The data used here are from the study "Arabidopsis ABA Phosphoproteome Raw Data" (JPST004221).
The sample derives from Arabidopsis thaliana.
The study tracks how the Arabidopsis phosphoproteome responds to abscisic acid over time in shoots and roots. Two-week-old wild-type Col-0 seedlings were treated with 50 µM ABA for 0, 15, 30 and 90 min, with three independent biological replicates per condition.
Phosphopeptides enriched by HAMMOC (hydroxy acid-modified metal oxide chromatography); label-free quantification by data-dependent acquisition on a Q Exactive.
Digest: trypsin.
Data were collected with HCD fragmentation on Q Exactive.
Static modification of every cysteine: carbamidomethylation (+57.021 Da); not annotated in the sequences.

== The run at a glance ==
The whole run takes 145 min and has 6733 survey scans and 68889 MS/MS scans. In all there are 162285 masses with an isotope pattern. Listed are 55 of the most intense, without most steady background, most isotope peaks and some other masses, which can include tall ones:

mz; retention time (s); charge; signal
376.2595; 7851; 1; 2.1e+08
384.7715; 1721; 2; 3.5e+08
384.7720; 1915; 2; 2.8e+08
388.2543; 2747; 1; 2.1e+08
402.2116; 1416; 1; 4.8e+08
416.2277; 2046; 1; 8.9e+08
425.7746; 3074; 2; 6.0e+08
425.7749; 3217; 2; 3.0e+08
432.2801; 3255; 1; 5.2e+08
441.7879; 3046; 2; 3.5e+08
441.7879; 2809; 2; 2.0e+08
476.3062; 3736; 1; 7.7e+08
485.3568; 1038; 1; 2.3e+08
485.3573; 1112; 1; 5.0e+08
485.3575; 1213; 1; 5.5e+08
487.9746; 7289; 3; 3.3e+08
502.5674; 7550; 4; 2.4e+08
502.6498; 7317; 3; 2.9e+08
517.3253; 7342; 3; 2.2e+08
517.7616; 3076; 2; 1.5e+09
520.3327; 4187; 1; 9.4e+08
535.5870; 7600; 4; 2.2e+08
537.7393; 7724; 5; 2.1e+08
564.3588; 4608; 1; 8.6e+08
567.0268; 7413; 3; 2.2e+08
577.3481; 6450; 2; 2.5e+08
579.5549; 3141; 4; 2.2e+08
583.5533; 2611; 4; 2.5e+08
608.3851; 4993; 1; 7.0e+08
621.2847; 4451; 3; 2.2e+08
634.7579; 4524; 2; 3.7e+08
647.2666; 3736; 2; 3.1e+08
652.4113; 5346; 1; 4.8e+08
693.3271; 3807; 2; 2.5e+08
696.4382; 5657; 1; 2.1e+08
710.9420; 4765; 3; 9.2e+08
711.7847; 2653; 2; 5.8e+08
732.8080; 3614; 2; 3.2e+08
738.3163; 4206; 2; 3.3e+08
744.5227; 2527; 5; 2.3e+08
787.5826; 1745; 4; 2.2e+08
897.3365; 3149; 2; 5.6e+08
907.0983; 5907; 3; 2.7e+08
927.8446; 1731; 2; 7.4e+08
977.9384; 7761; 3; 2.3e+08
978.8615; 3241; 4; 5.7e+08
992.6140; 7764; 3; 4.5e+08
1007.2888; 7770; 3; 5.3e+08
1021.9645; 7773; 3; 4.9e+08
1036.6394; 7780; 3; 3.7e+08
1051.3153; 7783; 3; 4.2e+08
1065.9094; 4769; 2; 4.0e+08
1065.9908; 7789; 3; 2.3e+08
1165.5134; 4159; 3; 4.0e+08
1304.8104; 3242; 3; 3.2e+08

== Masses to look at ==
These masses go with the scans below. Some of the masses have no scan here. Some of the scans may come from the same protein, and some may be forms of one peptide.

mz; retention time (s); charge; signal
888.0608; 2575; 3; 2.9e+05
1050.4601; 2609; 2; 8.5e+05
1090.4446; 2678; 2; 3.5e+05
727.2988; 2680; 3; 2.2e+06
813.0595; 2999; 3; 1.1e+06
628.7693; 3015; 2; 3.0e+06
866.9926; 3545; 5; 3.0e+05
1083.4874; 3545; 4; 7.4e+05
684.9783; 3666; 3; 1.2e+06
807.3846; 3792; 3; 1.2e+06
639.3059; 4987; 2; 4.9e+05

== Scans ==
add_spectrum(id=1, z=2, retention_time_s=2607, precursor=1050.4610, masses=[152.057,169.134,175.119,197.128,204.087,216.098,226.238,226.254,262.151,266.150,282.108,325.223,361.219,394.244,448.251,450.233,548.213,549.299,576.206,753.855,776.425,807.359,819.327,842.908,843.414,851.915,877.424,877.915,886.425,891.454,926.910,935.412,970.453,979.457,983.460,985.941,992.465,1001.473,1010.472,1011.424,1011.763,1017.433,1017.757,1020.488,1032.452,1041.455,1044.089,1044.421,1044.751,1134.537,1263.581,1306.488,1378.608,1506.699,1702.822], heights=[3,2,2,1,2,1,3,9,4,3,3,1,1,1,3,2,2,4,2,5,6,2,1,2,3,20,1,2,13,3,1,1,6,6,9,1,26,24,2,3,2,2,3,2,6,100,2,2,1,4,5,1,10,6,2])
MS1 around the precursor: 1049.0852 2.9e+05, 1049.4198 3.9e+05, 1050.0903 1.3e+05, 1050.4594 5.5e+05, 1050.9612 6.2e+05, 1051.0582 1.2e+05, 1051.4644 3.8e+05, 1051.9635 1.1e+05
Best candidate: ETS[Phospho]PVKDENEDNLTSVSR (confidence 0.99)
From: Protein PHOTOPERIOD-INDEPENDENT EARLY FLOWERING 1 (PIE1, Q7X9V2)
Marked peaks: {"169.134": "internal PV-CO", "175.119": "y1", "197.128": "internal PV", "262.151": "y2", "325.223": "internal PVK", "361.219": "y3", "448.251": "y4", "549.299": "y5", "576.206": "b5-H2O", "753.855": "y13^2", "776.425": "y7", "819.327": "b7-H2O", "842.908": "y15-H2O^2", "843.414": "y15-H2O^2+i", "851.915": "y15^2", "886.425": "y16-H3PO4^2", "891.454": "y8", "935.412": "y16^2", "985.941": "y17^2", "1001.473": "precursor-H3PO4^2", "1020.488": "y9", "1041.455": "precursor-H2O^2", "1134.537": "y10", "1263.581": "y11", "1306.488": "b11-H2O", "1378.608": "y12", "1506.699": "y13", "1702.822": "y15"}

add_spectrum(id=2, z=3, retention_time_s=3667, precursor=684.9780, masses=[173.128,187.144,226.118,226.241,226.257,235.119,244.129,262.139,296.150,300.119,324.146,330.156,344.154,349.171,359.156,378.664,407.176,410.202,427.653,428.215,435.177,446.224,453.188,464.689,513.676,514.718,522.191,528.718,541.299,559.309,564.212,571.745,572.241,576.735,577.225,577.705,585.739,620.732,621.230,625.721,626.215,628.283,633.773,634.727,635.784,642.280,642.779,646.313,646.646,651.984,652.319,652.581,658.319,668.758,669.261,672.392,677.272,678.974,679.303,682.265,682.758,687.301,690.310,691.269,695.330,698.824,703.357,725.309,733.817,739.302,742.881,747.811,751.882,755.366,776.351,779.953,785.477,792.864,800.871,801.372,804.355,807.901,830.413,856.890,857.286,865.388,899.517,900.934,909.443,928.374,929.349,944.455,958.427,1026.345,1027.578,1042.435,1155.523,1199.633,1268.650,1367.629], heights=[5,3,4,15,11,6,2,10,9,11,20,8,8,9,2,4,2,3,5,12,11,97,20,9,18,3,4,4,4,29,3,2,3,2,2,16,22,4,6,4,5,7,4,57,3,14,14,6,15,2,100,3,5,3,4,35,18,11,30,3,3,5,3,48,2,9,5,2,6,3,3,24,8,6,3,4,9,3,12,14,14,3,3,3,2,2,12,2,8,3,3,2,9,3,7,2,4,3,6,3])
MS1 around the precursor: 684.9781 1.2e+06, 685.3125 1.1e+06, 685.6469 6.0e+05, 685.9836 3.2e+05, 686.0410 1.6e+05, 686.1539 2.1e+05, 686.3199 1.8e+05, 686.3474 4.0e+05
Best candidate: HWEPHS[Phospho]GDQNIILPSDK (confidence 0.99)
From: Importin beta-like SAD2 homolog (At3g59020, F4J738)
Marked peaks: {"235.119": "internal PH", "244.129": "y2-H2O", "262.139": "y2", "296.150": "a2", "300.119": "internal PSD", "324.146": "b2", "344.154": "b5^2", "349.171": "y3", "378.664": "b6-H3PO4^2", "407.176": "b7-H3PO4^2", "427.653": "b6^2", "428.215": "y4-H2O", "435.177": "b3-H2O", "446.224": "y4", "453.188": "b3", "464.689": "b8-H3PO4^2", "513.676": "b8^2", "528.718": "b9-H3PO4^2", "541.299": "y5-H2O", "559.309": "y5", "577.705": "b9^2", "585.739": "b10-H3PO4^2", "625.721": "b10-H2O^2", "626.215": "b10-NH3^2", "634.727": "b10^2", "642.280": "b11-H3PO4^2", "642.779": "b11-H3PO4^2+i", "652.319": "precursor-H3PO4^3", "672.392": "y6", "678.974": "precursor-H2O^3", "679.303": "precursor-NH3^3", "682.265": "b11-H2O^2", "682.758": "b11-NH3^2", "687.301": "b5", "691.269": "b11^2", "698.824": "b12-H3PO4^2", "703.357": "y13-H3PO4^2", "739.302": "b12-NH3^2", "747.811": "b12^2", "751.882": "y14-H3PO4^2", "755.366": "b13-H3PO4^2", "785.477": "y7", "800.871": "y14^2", "801.372": "y14^2+i", "804.355": "b13^2", "865.388": "y15^2", "899.517": "y8", "909.443": "y16-H3PO4^2", "928.374": "b8-H3PO4", "958.427": "y16^2", "1026.345": "b8", "1027.578": "y9", "1199.633": "y11", "1268.650": "y12-H3PO4"}

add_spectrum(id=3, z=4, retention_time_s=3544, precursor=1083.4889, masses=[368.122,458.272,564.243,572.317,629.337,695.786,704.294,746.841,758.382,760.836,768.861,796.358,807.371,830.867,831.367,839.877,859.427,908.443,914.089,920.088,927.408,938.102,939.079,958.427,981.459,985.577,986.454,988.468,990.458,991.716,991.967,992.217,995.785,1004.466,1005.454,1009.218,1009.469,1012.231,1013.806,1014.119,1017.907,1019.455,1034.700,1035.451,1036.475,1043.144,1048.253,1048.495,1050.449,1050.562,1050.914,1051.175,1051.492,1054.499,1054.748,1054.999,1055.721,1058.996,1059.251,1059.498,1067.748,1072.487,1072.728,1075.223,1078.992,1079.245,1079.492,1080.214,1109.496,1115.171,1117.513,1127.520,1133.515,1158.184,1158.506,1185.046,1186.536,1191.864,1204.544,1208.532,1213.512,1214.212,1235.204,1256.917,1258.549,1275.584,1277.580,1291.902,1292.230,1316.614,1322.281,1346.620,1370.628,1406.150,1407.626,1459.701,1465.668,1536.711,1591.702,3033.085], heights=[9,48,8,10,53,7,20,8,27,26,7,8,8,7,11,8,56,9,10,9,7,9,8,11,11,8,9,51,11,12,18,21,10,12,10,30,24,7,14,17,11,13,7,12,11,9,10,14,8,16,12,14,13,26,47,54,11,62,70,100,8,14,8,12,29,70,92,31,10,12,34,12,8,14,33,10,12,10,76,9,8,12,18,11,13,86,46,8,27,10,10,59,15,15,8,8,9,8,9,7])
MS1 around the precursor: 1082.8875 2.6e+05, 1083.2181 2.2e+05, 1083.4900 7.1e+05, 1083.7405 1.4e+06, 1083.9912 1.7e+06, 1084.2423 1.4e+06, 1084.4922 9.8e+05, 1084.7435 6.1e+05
Best candidate: VTS[Phospho]PVKDENQDNLASVGQDHGEDKNNLAASEETEGNPSVR (confidence 0.85); or VT[Phospho]SPVKDENQDNLASVGQDHGEDKNNLAASEETEGNPSVR (confidence 0.10)
From: Protein PHOTOPERIOD-INDEPENDENT EARLY FLOWERING 1 (PIE1, Q7X9V2)
Marked peaks under the best match: {"368.122": "b3", "458.272": "y4", "564.243": "b5", "572.317": "y5", "629.337": "y6", "695.786": "b12-NH3^2", "704.294": "b12^2", "758.382": "y7", "760.836": "b13^2", "796.358": "b14^2", "807.371": "b7", "830.867": "b15-H2O^2", "831.367": "b15-NH3^2", "839.877": "b15^2", "859.427": "y8", "908.443": "y17^2", "914.089": "y26^3", "920.088": "b25^3", "988.468": "y9", "990.458": "b19-H3PO4^2", "991.716": "y37^4", "991.967": "y37^4+i", "992.217": "y37^4+2i", "995.785": "b27^3", "1019.455": "b28^3", "1043.144": "b29^3", "1050.449": "b9", "1058.996": "y20^2", "1059.498": "y20^2+i", "1078.992": "precursor-H2O^4", "1079.245": "precursor-NH3^4", "1079.492": "precursor-NH3^4+i", "1115.171": "b31^3", "1117.513": "y10", "1127.520": "y21^2", "1158.184": "b32^3", "1185.046": "y22^2", "1186.536": "y11-H2O", "1191.864": "b33^3", "1204.544": "y11", "1258.549": "b23^2", "1275.584": "y12", "1277.580": "y24^2", "1291.902": "b36^3", "1292.230": "b36^3+i", "1346.620": "y13", "1370.628": "y26^2", "1406.150": "y27^2", "1459.701": "y14", "1591.702": "b14"}

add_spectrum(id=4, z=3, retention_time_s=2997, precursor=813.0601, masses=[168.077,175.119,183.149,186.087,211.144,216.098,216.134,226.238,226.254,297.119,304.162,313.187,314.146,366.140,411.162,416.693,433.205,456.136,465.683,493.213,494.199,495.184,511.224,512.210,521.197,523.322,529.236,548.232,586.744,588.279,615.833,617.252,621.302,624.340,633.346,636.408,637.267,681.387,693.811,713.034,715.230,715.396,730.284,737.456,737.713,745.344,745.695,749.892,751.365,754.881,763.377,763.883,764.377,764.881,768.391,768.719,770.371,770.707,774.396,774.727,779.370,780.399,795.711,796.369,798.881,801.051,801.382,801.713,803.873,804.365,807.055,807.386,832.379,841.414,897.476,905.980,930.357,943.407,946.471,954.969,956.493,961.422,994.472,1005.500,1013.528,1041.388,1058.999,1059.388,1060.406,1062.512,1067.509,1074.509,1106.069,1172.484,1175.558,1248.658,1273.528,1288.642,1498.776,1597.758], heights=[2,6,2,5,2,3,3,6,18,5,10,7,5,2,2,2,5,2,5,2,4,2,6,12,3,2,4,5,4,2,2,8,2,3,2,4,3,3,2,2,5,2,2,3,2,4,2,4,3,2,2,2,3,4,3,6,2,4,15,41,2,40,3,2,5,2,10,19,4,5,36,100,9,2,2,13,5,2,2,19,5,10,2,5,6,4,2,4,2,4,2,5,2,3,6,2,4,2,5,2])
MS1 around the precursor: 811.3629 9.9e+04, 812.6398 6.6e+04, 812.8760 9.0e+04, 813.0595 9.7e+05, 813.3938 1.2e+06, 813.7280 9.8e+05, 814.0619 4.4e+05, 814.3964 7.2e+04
Best candidate: QGQNTPSKPLLTIESKS[Phospho]DEER (confidence 0.99)
From: Protein PHOTOPERIOD-INDEPENDENT EARLY FLOWERING 1 (PIE1, Q7X9V2)
Marked peaks: {"168.077": "b2-H2O", "175.119": "y1", "183.149": "internal PL-CO", "186.087": "b2", "211.144": "internal PL", "216.098": "internal NT", "216.134": "internal SK", "297.119": "b3-NH3", "304.162": "y2", "313.187": "internal PSK", "314.146": "b3", "411.162": "b4-NH3", "416.693": "y7-H3PO4^2", "433.205": "y3", "465.683": "y7^2", "511.224": "b5-H2O", "512.210": "b5-NH3", "521.197": "y8-H2O^2", "523.322": "internal PSKPL", "529.236": "b5", "548.232": "y4", "586.744": "y9^2", "588.279": "y10-H3PO4^2", "617.252": "y5-H3PO4", "624.340": "b12-H2O^2", "633.346": "b12^2", "636.408": "internal PSKPLL", "637.267": "y10^2", "693.811": "y11^2", "715.230": "y5", "745.344": "y6-H3PO4", "749.892": "y13-H3PO4^2", "751.365": "y19^3", "770.371": "y20^3", "770.707": "y20^3+i", "780.399": "precursor-H3PO4^3", "798.881": "y13^2", "807.055": "precursor-H2O^3", "807.386": "precursor-NH3^3", "832.379": "y7-H3PO4", "841.414": "b8", "905.980": "y16-H3PO4^2", "930.357": "y7", "954.969": "y16^2", "961.422": "y8-H3PO4", "994.472": "b18-NH3^2", "1005.500": "y17^2", "1013.528": "y18-H3PO4^2", "1041.388": "y8-H2O", "1058.999": "b19-NH3^2", "1062.512": "y18^2", "1067.509": "b19^2", "1074.509": "y9-H3PO4", "1106.069": "y20-H3PO4^2", "1172.484": "y9", "1175.558": "y10-H3PO4", "1248.658": "b12-NH3", "1273.528": "y10", "1288.642": "y11-H3PO4", "1498.776": "y13-H3PO4"}

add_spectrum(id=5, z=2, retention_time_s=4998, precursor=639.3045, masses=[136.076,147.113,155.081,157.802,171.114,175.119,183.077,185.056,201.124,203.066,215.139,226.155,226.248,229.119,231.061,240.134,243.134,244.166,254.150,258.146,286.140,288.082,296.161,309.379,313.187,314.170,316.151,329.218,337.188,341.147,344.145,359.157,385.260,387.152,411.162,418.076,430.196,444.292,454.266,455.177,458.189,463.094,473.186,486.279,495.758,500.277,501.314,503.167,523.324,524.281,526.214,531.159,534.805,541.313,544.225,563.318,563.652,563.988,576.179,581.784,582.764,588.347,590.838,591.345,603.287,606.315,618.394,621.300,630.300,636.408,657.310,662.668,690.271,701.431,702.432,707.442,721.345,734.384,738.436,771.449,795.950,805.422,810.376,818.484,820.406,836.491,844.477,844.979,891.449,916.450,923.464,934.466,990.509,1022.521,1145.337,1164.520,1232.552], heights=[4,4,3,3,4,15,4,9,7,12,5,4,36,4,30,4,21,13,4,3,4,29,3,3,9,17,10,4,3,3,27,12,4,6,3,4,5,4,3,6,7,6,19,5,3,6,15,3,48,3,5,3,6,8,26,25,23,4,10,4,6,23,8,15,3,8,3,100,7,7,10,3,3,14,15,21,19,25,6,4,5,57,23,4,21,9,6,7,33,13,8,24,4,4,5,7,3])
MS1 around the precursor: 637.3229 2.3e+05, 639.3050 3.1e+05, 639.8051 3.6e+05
Best candidate: DDLEAIPLS[Phospho]PK (confidence 0.99)
From: Protein PHOTOPERIOD-INDEPENDENT EARLY FLOWERING 1 (PIE1, Q7X9V2)
Marked peaks: {"147.113": "y1", "201.124": "internal DL-CO", "203.066": "a2", "215.139": "internal LE-CO", "226.155": "y2-H2O", "229.119": "internal DL", "231.061": "b2", "243.134": "internal LE", "244.166": "y2", "296.161": "internal LEA-H2O", "313.187": "y3-H3PO4", "314.170": "internal LEA", "316.151": "a3", "344.145": "b3", "411.162": "y3", "455.177": "b4-H2O", "473.186": "b4", "523.324": "y5-H3PO4", "524.281": "y9^2", "526.214": "b5-H2O", "544.225": "b5", "603.287": "y5-H2O", "621.300": "y5", "630.300": "precursor-H2O^2", "636.408": "y6-H3PO4", "657.310": "b6", "707.442": "y7-H3PO4", "734.384": "y6", "805.422": "y7", "836.491": "y8-H3PO4", "916.450": "y8-H2O", "934.466": "y8"}

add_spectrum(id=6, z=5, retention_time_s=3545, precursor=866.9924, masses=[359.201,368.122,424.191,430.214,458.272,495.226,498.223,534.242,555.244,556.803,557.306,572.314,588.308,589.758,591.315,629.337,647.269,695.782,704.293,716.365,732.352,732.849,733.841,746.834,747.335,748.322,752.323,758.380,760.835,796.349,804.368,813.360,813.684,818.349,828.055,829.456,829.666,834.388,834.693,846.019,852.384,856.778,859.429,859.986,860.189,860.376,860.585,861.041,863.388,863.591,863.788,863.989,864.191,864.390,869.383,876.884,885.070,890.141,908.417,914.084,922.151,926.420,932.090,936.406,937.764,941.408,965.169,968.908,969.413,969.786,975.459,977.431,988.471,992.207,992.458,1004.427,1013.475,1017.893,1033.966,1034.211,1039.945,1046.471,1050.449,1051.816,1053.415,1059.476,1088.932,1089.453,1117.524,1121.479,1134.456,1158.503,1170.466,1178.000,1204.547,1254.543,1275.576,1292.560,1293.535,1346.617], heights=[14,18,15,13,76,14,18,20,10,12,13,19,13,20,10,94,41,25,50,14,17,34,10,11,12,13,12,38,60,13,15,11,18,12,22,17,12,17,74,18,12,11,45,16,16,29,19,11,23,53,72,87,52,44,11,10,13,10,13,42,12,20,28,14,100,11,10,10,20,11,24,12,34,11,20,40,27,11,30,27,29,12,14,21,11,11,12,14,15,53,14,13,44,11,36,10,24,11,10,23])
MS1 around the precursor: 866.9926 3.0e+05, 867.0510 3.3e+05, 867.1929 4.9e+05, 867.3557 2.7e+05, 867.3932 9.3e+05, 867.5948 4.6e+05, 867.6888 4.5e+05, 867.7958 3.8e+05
The same neutral mass as scan 3, in a different charge state and at about the same time. The peaks in common include scan 3's y6, y7, y8, y9, y11, y12, y13 and y26^3.
Best candidate: VTS[Phospho]PVKDENQDNLASVGQDHGEDKNNLAASEETEGNPSVR (confidence 0.80); or VT[Phospho]SPVKDENQDNLASVGQDHGEDKNNLAASEETEGNPSVR (confidence 0.10)
From: Protein PHOTOPERIOD-INDEPENDENT EARLY FLOWERING 1 (PIE1, Q7X9V2)
Marked peaks under the best match: {"368.122": "b3", "430.214": "y8^2", "458.272": "y4", "572.314": "y5", "589.758": "b10^2", "629.337": "y6", "647.269": "b11^2", "695.782": "b12-NH3^2", "704.293": "b12^2", "752.323": "b13-NH3^2", "758.380": "y7", "760.835": "b13^2", "796.349": "b14^2", "859.429": "y8", "863.388": "precursor-H2O^5", "863.591": "precursor-NH3^5", "863.788": "precursor-NH3^5+i", "863.989": "precursor-NH3^5+2i", "864.191": "precursor-NH3^5+3i", "885.070": "y25^3", "908.417": "a8", "914.084": "y26^3", "936.406": "b8", "937.764": "y27^3", "975.459": "y28^3", "988.471": "y9", "1013.475": "y29^3", "1050.449": "b9", "1051.816": "y30^3", "1204.547": "y11", "1275.576": "y12", "1293.535": "b11", "1346.617": "y13"}

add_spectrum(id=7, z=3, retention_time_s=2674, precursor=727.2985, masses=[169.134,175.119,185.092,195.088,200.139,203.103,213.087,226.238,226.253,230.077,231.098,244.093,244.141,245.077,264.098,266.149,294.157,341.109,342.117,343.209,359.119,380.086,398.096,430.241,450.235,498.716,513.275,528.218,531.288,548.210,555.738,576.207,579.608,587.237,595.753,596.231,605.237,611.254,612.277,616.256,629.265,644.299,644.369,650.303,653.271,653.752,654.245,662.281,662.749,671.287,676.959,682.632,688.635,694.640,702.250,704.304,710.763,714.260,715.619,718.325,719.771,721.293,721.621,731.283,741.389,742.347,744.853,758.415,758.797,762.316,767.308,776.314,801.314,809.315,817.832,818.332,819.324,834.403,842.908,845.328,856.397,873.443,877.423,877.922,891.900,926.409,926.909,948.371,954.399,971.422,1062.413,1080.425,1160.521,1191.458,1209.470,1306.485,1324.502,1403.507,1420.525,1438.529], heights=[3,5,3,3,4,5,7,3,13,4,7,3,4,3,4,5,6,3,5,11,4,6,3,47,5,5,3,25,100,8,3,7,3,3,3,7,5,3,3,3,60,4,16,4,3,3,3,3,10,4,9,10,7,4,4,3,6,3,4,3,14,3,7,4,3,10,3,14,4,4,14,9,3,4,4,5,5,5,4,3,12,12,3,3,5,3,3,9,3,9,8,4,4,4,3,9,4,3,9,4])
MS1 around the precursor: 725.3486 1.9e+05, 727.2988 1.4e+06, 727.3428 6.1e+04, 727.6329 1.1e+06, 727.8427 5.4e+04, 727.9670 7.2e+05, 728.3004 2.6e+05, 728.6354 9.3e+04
Relative to scan 1, the neutral mass is about 79.97 Da heavier. Recurring here: that scan's y1. Shifted by that mass: scan 1's y2 to 342.117, y4 to 528.218, y5 to 629.265, y7 to 856.397, y8 to 971.422.
Best candidate: ETS[Phospho]PVKDENEDNLTSVS[Phospho]R (confidence 0.99)
From: Protein PHOTOPERIOD-INDEPENDENT EARLY FLOWERING 1 (PIE1, Q7X9V2)
Marked peaks: {"175.119": "y1", "203.103": "a2", "213.087": "b2-H2O", "230.077": "internal DN", "231.098": "b2", "244.093": "internal EN", "244.141": "y2-H3PO4", "245.077": "internal DE", "266.149": "y5-H3PO4^2", "341.109": "internal DEN-H2O", "342.117": "y2", "343.209": "y3-H3PO4", "359.119": "internal DEN", "380.086": "b3-H2O", "398.096": "b3", "430.241": "y4-H3PO4", "528.218": "y4", "531.288": "y5-H3PO4", "576.207": "b5-H2O", "596.231": "b10-H2O^2", "605.237": "b10^2", "611.254": "y5-H2O", "629.265": "y5", "644.369": "y6-H3PO4", "653.752": "b11-H2O^2", "662.749": "b11^2", "694.640": "precursor-H3PO4^3", "704.304": "b6-H2O", "710.763": "b12-H2O^2", "719.771": "b12^2", "721.293": "precursor-H2O^3", "721.621": "precursor-NH3^3", "742.347": "y6", "744.853": "y13-H3PO4^2", "758.415": "y7-H3PO4", "767.308": "b13-H2O^2", "776.314": "b13^2", "817.832": "b14-H2O^2", "818.332": "b14-NH3^2", "819.324": "b7-H2O", "842.908": "y15-H3PO4^2", "856.397": "y7", "873.443": "y8-H3PO4", "891.900": "y15^2", "926.409": "y16-H3PO4^2", "926.909": "y16-H3PO4^2+i", "948.371": "b8-H2O", "954.399": "y8-NH3", "971.422": "y8", "1062.413": "b9-H2O", "1080.425": "b9", "1191.458": "b10-H2O", "1209.470": "b10", "1306.485": "b11-H2O", "1324.502": "b11", "1420.525": "b12-H2O", "1438.529": "b12"}

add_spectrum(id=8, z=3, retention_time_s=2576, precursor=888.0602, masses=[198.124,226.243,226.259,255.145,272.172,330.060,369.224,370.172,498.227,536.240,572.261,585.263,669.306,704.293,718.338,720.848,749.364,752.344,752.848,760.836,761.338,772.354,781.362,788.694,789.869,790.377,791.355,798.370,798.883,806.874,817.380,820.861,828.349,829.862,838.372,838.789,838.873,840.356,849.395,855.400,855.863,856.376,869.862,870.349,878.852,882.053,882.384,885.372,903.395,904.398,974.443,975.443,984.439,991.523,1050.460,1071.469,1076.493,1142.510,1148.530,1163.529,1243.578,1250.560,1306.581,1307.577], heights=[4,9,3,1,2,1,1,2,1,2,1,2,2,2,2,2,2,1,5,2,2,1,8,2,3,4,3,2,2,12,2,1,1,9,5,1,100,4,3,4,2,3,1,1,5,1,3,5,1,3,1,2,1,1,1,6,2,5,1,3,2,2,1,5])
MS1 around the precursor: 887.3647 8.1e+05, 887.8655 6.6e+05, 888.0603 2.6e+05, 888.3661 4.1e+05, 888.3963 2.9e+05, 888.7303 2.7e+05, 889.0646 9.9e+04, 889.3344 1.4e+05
Against scan 3, the neutral mass is about 1668.77 Da lighter. Recurring here: scan 3's b9, b12^2 and b13^2. Shifted by that mass, divided by the ion's charge: that scan's y26^2 to 536.240 (y10^2 here).
Best candidate: VTS[Phospho]PVKDENQDNLASVGQDHGEDK (confidence 0.75); or VT[Phospho]SPVKDENQDNLASVGQDHGEDK (confidence 0.15)
From: Protein PHOTOPERIOD-INDEPENDENT EARLY FLOWERING 1 (PIE1, Q7X9V2)
Marked peaks under the best match: {"536.240": "y10^2", "585.263": "y5", "704.293": "b12^2", "760.836": "b13^2", "761.338": "b13^2+i", "828.349": "y7", "855.400": "precursor-H3PO4^3", "882.053": "precursor-H2O^3", "882.384": "precursor-NH3^3", "885.372": "y8", "984.439": "y9", "1050.460": "b9", "1071.469": "y10", "1142.510": "y11"}

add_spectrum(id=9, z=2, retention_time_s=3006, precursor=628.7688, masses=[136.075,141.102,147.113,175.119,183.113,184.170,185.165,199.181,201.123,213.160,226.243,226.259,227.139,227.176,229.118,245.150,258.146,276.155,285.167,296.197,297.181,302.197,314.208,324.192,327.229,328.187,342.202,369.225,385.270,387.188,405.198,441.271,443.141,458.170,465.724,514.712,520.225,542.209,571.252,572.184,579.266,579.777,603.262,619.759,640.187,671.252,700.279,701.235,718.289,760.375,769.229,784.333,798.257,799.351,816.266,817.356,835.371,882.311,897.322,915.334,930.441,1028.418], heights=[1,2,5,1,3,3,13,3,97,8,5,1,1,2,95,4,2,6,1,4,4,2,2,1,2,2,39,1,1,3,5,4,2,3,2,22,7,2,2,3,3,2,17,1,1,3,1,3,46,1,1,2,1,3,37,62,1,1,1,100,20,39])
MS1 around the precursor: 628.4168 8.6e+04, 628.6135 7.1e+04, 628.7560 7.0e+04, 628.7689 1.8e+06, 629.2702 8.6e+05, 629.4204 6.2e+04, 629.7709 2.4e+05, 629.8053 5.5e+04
Best candidate: DLIVDT[Phospho]DEEK (confidence 0.99)
From: Protein PHOTOPERIOD-INDEPENDENT EARLY FLOWERING 1 (PIE1, Q7X9V2)
Marked peaks: {"147.113": "y1", "185.165": "internal IV-CO", "199.181": "internal LI-CO", "201.123": "a2", "213.160": "internal IV", "227.176": "internal LI", "229.118": "b2", "258.146": "y2-H2O", "276.155": "y2", "314.208": "a3", "324.192": "b3-H2O", "328.187": "internal IVD", "342.202": "b3", "387.188": "y3-H2O", "405.198": "y3", "441.271": "b4", "458.170": "y7^2", "465.724": "y8-H3PO4^2", "514.712": "y8^2", "520.225": "y4", "571.252": "y9^2", "579.777": "precursor-H3PO4^2", "603.262": "y5-H3PO4", "619.759": "precursor-H2O^2", "701.235": "y5", "718.289": "y6-H3PO4", "798.257": "y6-H2O", "816.266": "y6", "817.356": "y7-H3PO4", "897.322": "y7-H2O", "915.334": "y7", "930.441": "y8-H3PO4", "1028.418": "y8"}

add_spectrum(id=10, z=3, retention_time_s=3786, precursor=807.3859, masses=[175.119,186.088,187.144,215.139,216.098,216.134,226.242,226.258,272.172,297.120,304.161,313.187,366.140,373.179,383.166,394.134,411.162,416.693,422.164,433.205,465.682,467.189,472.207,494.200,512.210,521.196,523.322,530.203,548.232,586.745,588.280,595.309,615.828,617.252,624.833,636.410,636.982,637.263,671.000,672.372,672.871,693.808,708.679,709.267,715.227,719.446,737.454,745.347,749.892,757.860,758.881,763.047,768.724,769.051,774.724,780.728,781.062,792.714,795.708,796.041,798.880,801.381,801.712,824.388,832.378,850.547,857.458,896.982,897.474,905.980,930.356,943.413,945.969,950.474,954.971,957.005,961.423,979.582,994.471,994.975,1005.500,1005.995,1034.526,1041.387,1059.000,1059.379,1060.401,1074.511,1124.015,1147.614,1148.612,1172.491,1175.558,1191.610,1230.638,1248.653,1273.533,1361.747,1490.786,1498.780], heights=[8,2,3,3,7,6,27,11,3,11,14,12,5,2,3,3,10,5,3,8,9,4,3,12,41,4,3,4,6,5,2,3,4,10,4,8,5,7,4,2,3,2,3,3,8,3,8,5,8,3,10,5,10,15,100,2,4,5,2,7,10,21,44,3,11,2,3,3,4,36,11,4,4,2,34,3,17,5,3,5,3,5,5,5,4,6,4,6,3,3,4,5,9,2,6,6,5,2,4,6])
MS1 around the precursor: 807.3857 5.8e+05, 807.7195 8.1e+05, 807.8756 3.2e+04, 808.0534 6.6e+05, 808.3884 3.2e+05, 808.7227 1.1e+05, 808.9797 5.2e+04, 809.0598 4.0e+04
Against scan 4, the neutral mass is about 17.02 Da lighter. Recurring here: that scan's y9, y9^2, y10, y10^2, y11^2, y13^2, y16^2 and y17^2. Moved by the same mass, divided by the ion's charge: that scan's b3 to 297.120, b5 to 512.210, b8 to 824.388, b12^2 to 624.833, b19^2 to 1059.000.
Best candidate: [Gln->pyro-Glu]-QGQNTPSKPLLTIESKS[Phospho]DEER (confidence 0.99)
From: Protein PHOTOPERIOD-INDEPENDENT EARLY FLOWERING 1 (PIE1, Q7X9V2)
Marked peaks: {"175.119": "y1", "186.088": "internal GQ", "187.144": "internal LT-CO", "215.139": "internal LT", "216.098": "internal NT", "216.134": "internal SK", "297.120": "b3", "304.161": "y2", "313.187": "internal PSK", "373.179": "y6-H3PO4^2", "383.166": "a4", "394.134": "b4-NH3", "411.162": "b4", "416.693": "y7-H3PO4^2", "422.164": "y6^2", "433.205": "y3", "465.682": "y7^2", "494.200": "b5-H2O", "512.210": "b5", "521.196": "y8-H2O^2", "523.322": "internal PSKPL", "530.203": "y8^2", "548.232": "y4", "586.745": "y9^2", "588.280": "y10-H3PO4^2", "615.828": "b12-H2O^2", "617.252": "y5-H3PO4", "624.833": "b12^2", "636.410": "internal PSKPLL", "637.263": "y10^2", "672.372": "b13-H2O^2", "672.871": "b13-H2O^2+i", "693.808": "y11^2", "708.679": "y18^3", "715.227": "y5", "745.347": "y6-H3PO4", "749.892": "y13-H3PO4^2", "774.724": "precursor-H3PO4^3", "798.880": "y13^2", "801.381": "precursor-H2O^3", "801.712": "precursor-NH3^3", "824.388": "b8", "832.378": "y7-H3PO4", "857.458": "y15-H3PO4^2", "905.980": "y16-H3PO4^2", "930.356": "y7", "945.969": "y16-H2O^2", "954.971": "y16^2", "961.423": "y8-H3PO4", "994.471": "b18^2", "994.975": "b18^2+i", "1005.500": "y17^2", "1005.995": "y17^2+i", "1034.526": "b10", "1041.387": "y8-H2O", "1059.000": "b19^2", "1074.511": "y9-H3PO4", "1147.614": "b11", "1148.612": "b11+i", "1172.491": "y9", "1175.558": "y10-H3PO4", "1230.638": "b12-H2O", "1248.653": "b12", "1273.533": "y10", "1361.747": "b13", "1490.786": "b14", "1498.780": "y13-H3PO4"}

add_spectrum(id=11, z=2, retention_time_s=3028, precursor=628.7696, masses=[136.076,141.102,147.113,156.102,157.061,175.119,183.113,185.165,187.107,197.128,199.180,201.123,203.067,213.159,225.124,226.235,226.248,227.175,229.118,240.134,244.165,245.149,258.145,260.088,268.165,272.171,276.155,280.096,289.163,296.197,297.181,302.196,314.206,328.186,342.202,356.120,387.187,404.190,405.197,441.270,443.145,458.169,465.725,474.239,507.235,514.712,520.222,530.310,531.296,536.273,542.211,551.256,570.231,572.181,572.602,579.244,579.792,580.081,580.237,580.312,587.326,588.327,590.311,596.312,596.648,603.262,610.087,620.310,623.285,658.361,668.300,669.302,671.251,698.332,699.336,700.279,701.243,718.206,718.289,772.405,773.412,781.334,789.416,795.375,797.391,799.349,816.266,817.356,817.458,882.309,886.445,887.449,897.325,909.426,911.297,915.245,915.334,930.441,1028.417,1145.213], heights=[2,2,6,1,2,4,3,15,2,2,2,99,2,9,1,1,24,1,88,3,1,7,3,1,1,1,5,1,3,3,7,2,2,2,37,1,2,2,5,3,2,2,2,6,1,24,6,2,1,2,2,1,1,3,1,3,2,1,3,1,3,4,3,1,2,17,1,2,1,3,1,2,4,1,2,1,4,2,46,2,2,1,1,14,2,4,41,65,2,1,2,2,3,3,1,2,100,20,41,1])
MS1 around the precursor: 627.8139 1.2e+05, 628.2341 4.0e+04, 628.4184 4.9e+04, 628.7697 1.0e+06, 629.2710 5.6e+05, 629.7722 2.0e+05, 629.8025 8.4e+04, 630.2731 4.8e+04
Same precursor as scan 9 and at about the same time. The peaks in common include scan 9's y3, y4, y5, y6, y7, y7^2, y8 and y8^2.
Best candidate: DLIVDT[Phospho]DEEK (confidence 0.99)
From: Protein PHOTOPERIOD-INDEPENDENT EARLY FLOWERING 1 (PIE1, Q7X9V2)
Marked peaks: {"147.113": "y1", "185.165": "internal IV-CO", "199.180": "internal LI-CO", "201.123": "a2", "213.159": "internal IV", "227.175": "internal LI", "229.118": "b2", "258.145": "y2-H2O", "276.155": "y2", "314.206": "a3", "328.186": "internal IVD", "342.202": "b3", "387.187": "y3-H2O", "405.197": "y3", "441.270": "b4", "458.169": "y7^2", "465.725": "y8-H3PO4^2", "514.712": "y8^2", "520.222": "y4", "603.262": "y5-H3PO4", "701.243": "y5", "718.289": "y6-H3PO4", "816.266": "y6", "817.356": "y7-H3PO4", "897.325": "y7-H2O", "915.334": "y7", "930.441": "y8-H3PO4", "1028.417": "y8"}

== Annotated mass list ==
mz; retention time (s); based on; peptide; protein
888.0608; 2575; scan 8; VTS[Phospho]PVKDENQDNLASVGQDHGEDK (site uncertain); PIE1
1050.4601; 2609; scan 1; ETS[Phospho]PVKDENEDNLTSVSR; PIE1
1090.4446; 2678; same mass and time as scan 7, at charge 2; ETS[Phospho]PVKDENEDNLTSVS[Phospho]R; PIE1
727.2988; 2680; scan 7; ETS[Phospho]PVKDENEDNLTSVS[Phospho]R; PIE1
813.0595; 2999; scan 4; QGQNTPSKPLLTIESKS[Phospho]DEER; PIE1
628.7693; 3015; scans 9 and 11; DLIVDT[Phospho]DEEK; PIE1
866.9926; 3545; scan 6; VTS[Phospho]PVKDENQDNLASVGQDHGEDKNNLAASEETEGNPSVR (site uncertain); PIE1
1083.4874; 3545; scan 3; VTS[Phospho]PVKDENQDNLASVGQDHGEDKNNLAASEETEGNPSVR (site uncertain); PIE1
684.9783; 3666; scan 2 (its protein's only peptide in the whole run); HWEPHS[Phospho]GDQNIILPSDK; At3g59020 (rests on one peptide)
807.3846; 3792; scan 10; [Gln->pyro-Glu]-QGQNTPSKPLLTIESKS[Phospho]DEER; PIE1
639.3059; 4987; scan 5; DDLEAIPLS[Phospho]PK; PIE1

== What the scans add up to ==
- Scans 1, 3, 4, 5, 6, 7, 8, 9, 10 and 11: 6 peptides of Protein PHOTOPERIOD-INDEPENDENT EARLY FLOWERING 1 (PIE1, Q7X9V2). These scans cover residues 168-188, 270-327, 901-911 and 1573-1582 of its 2055 residues.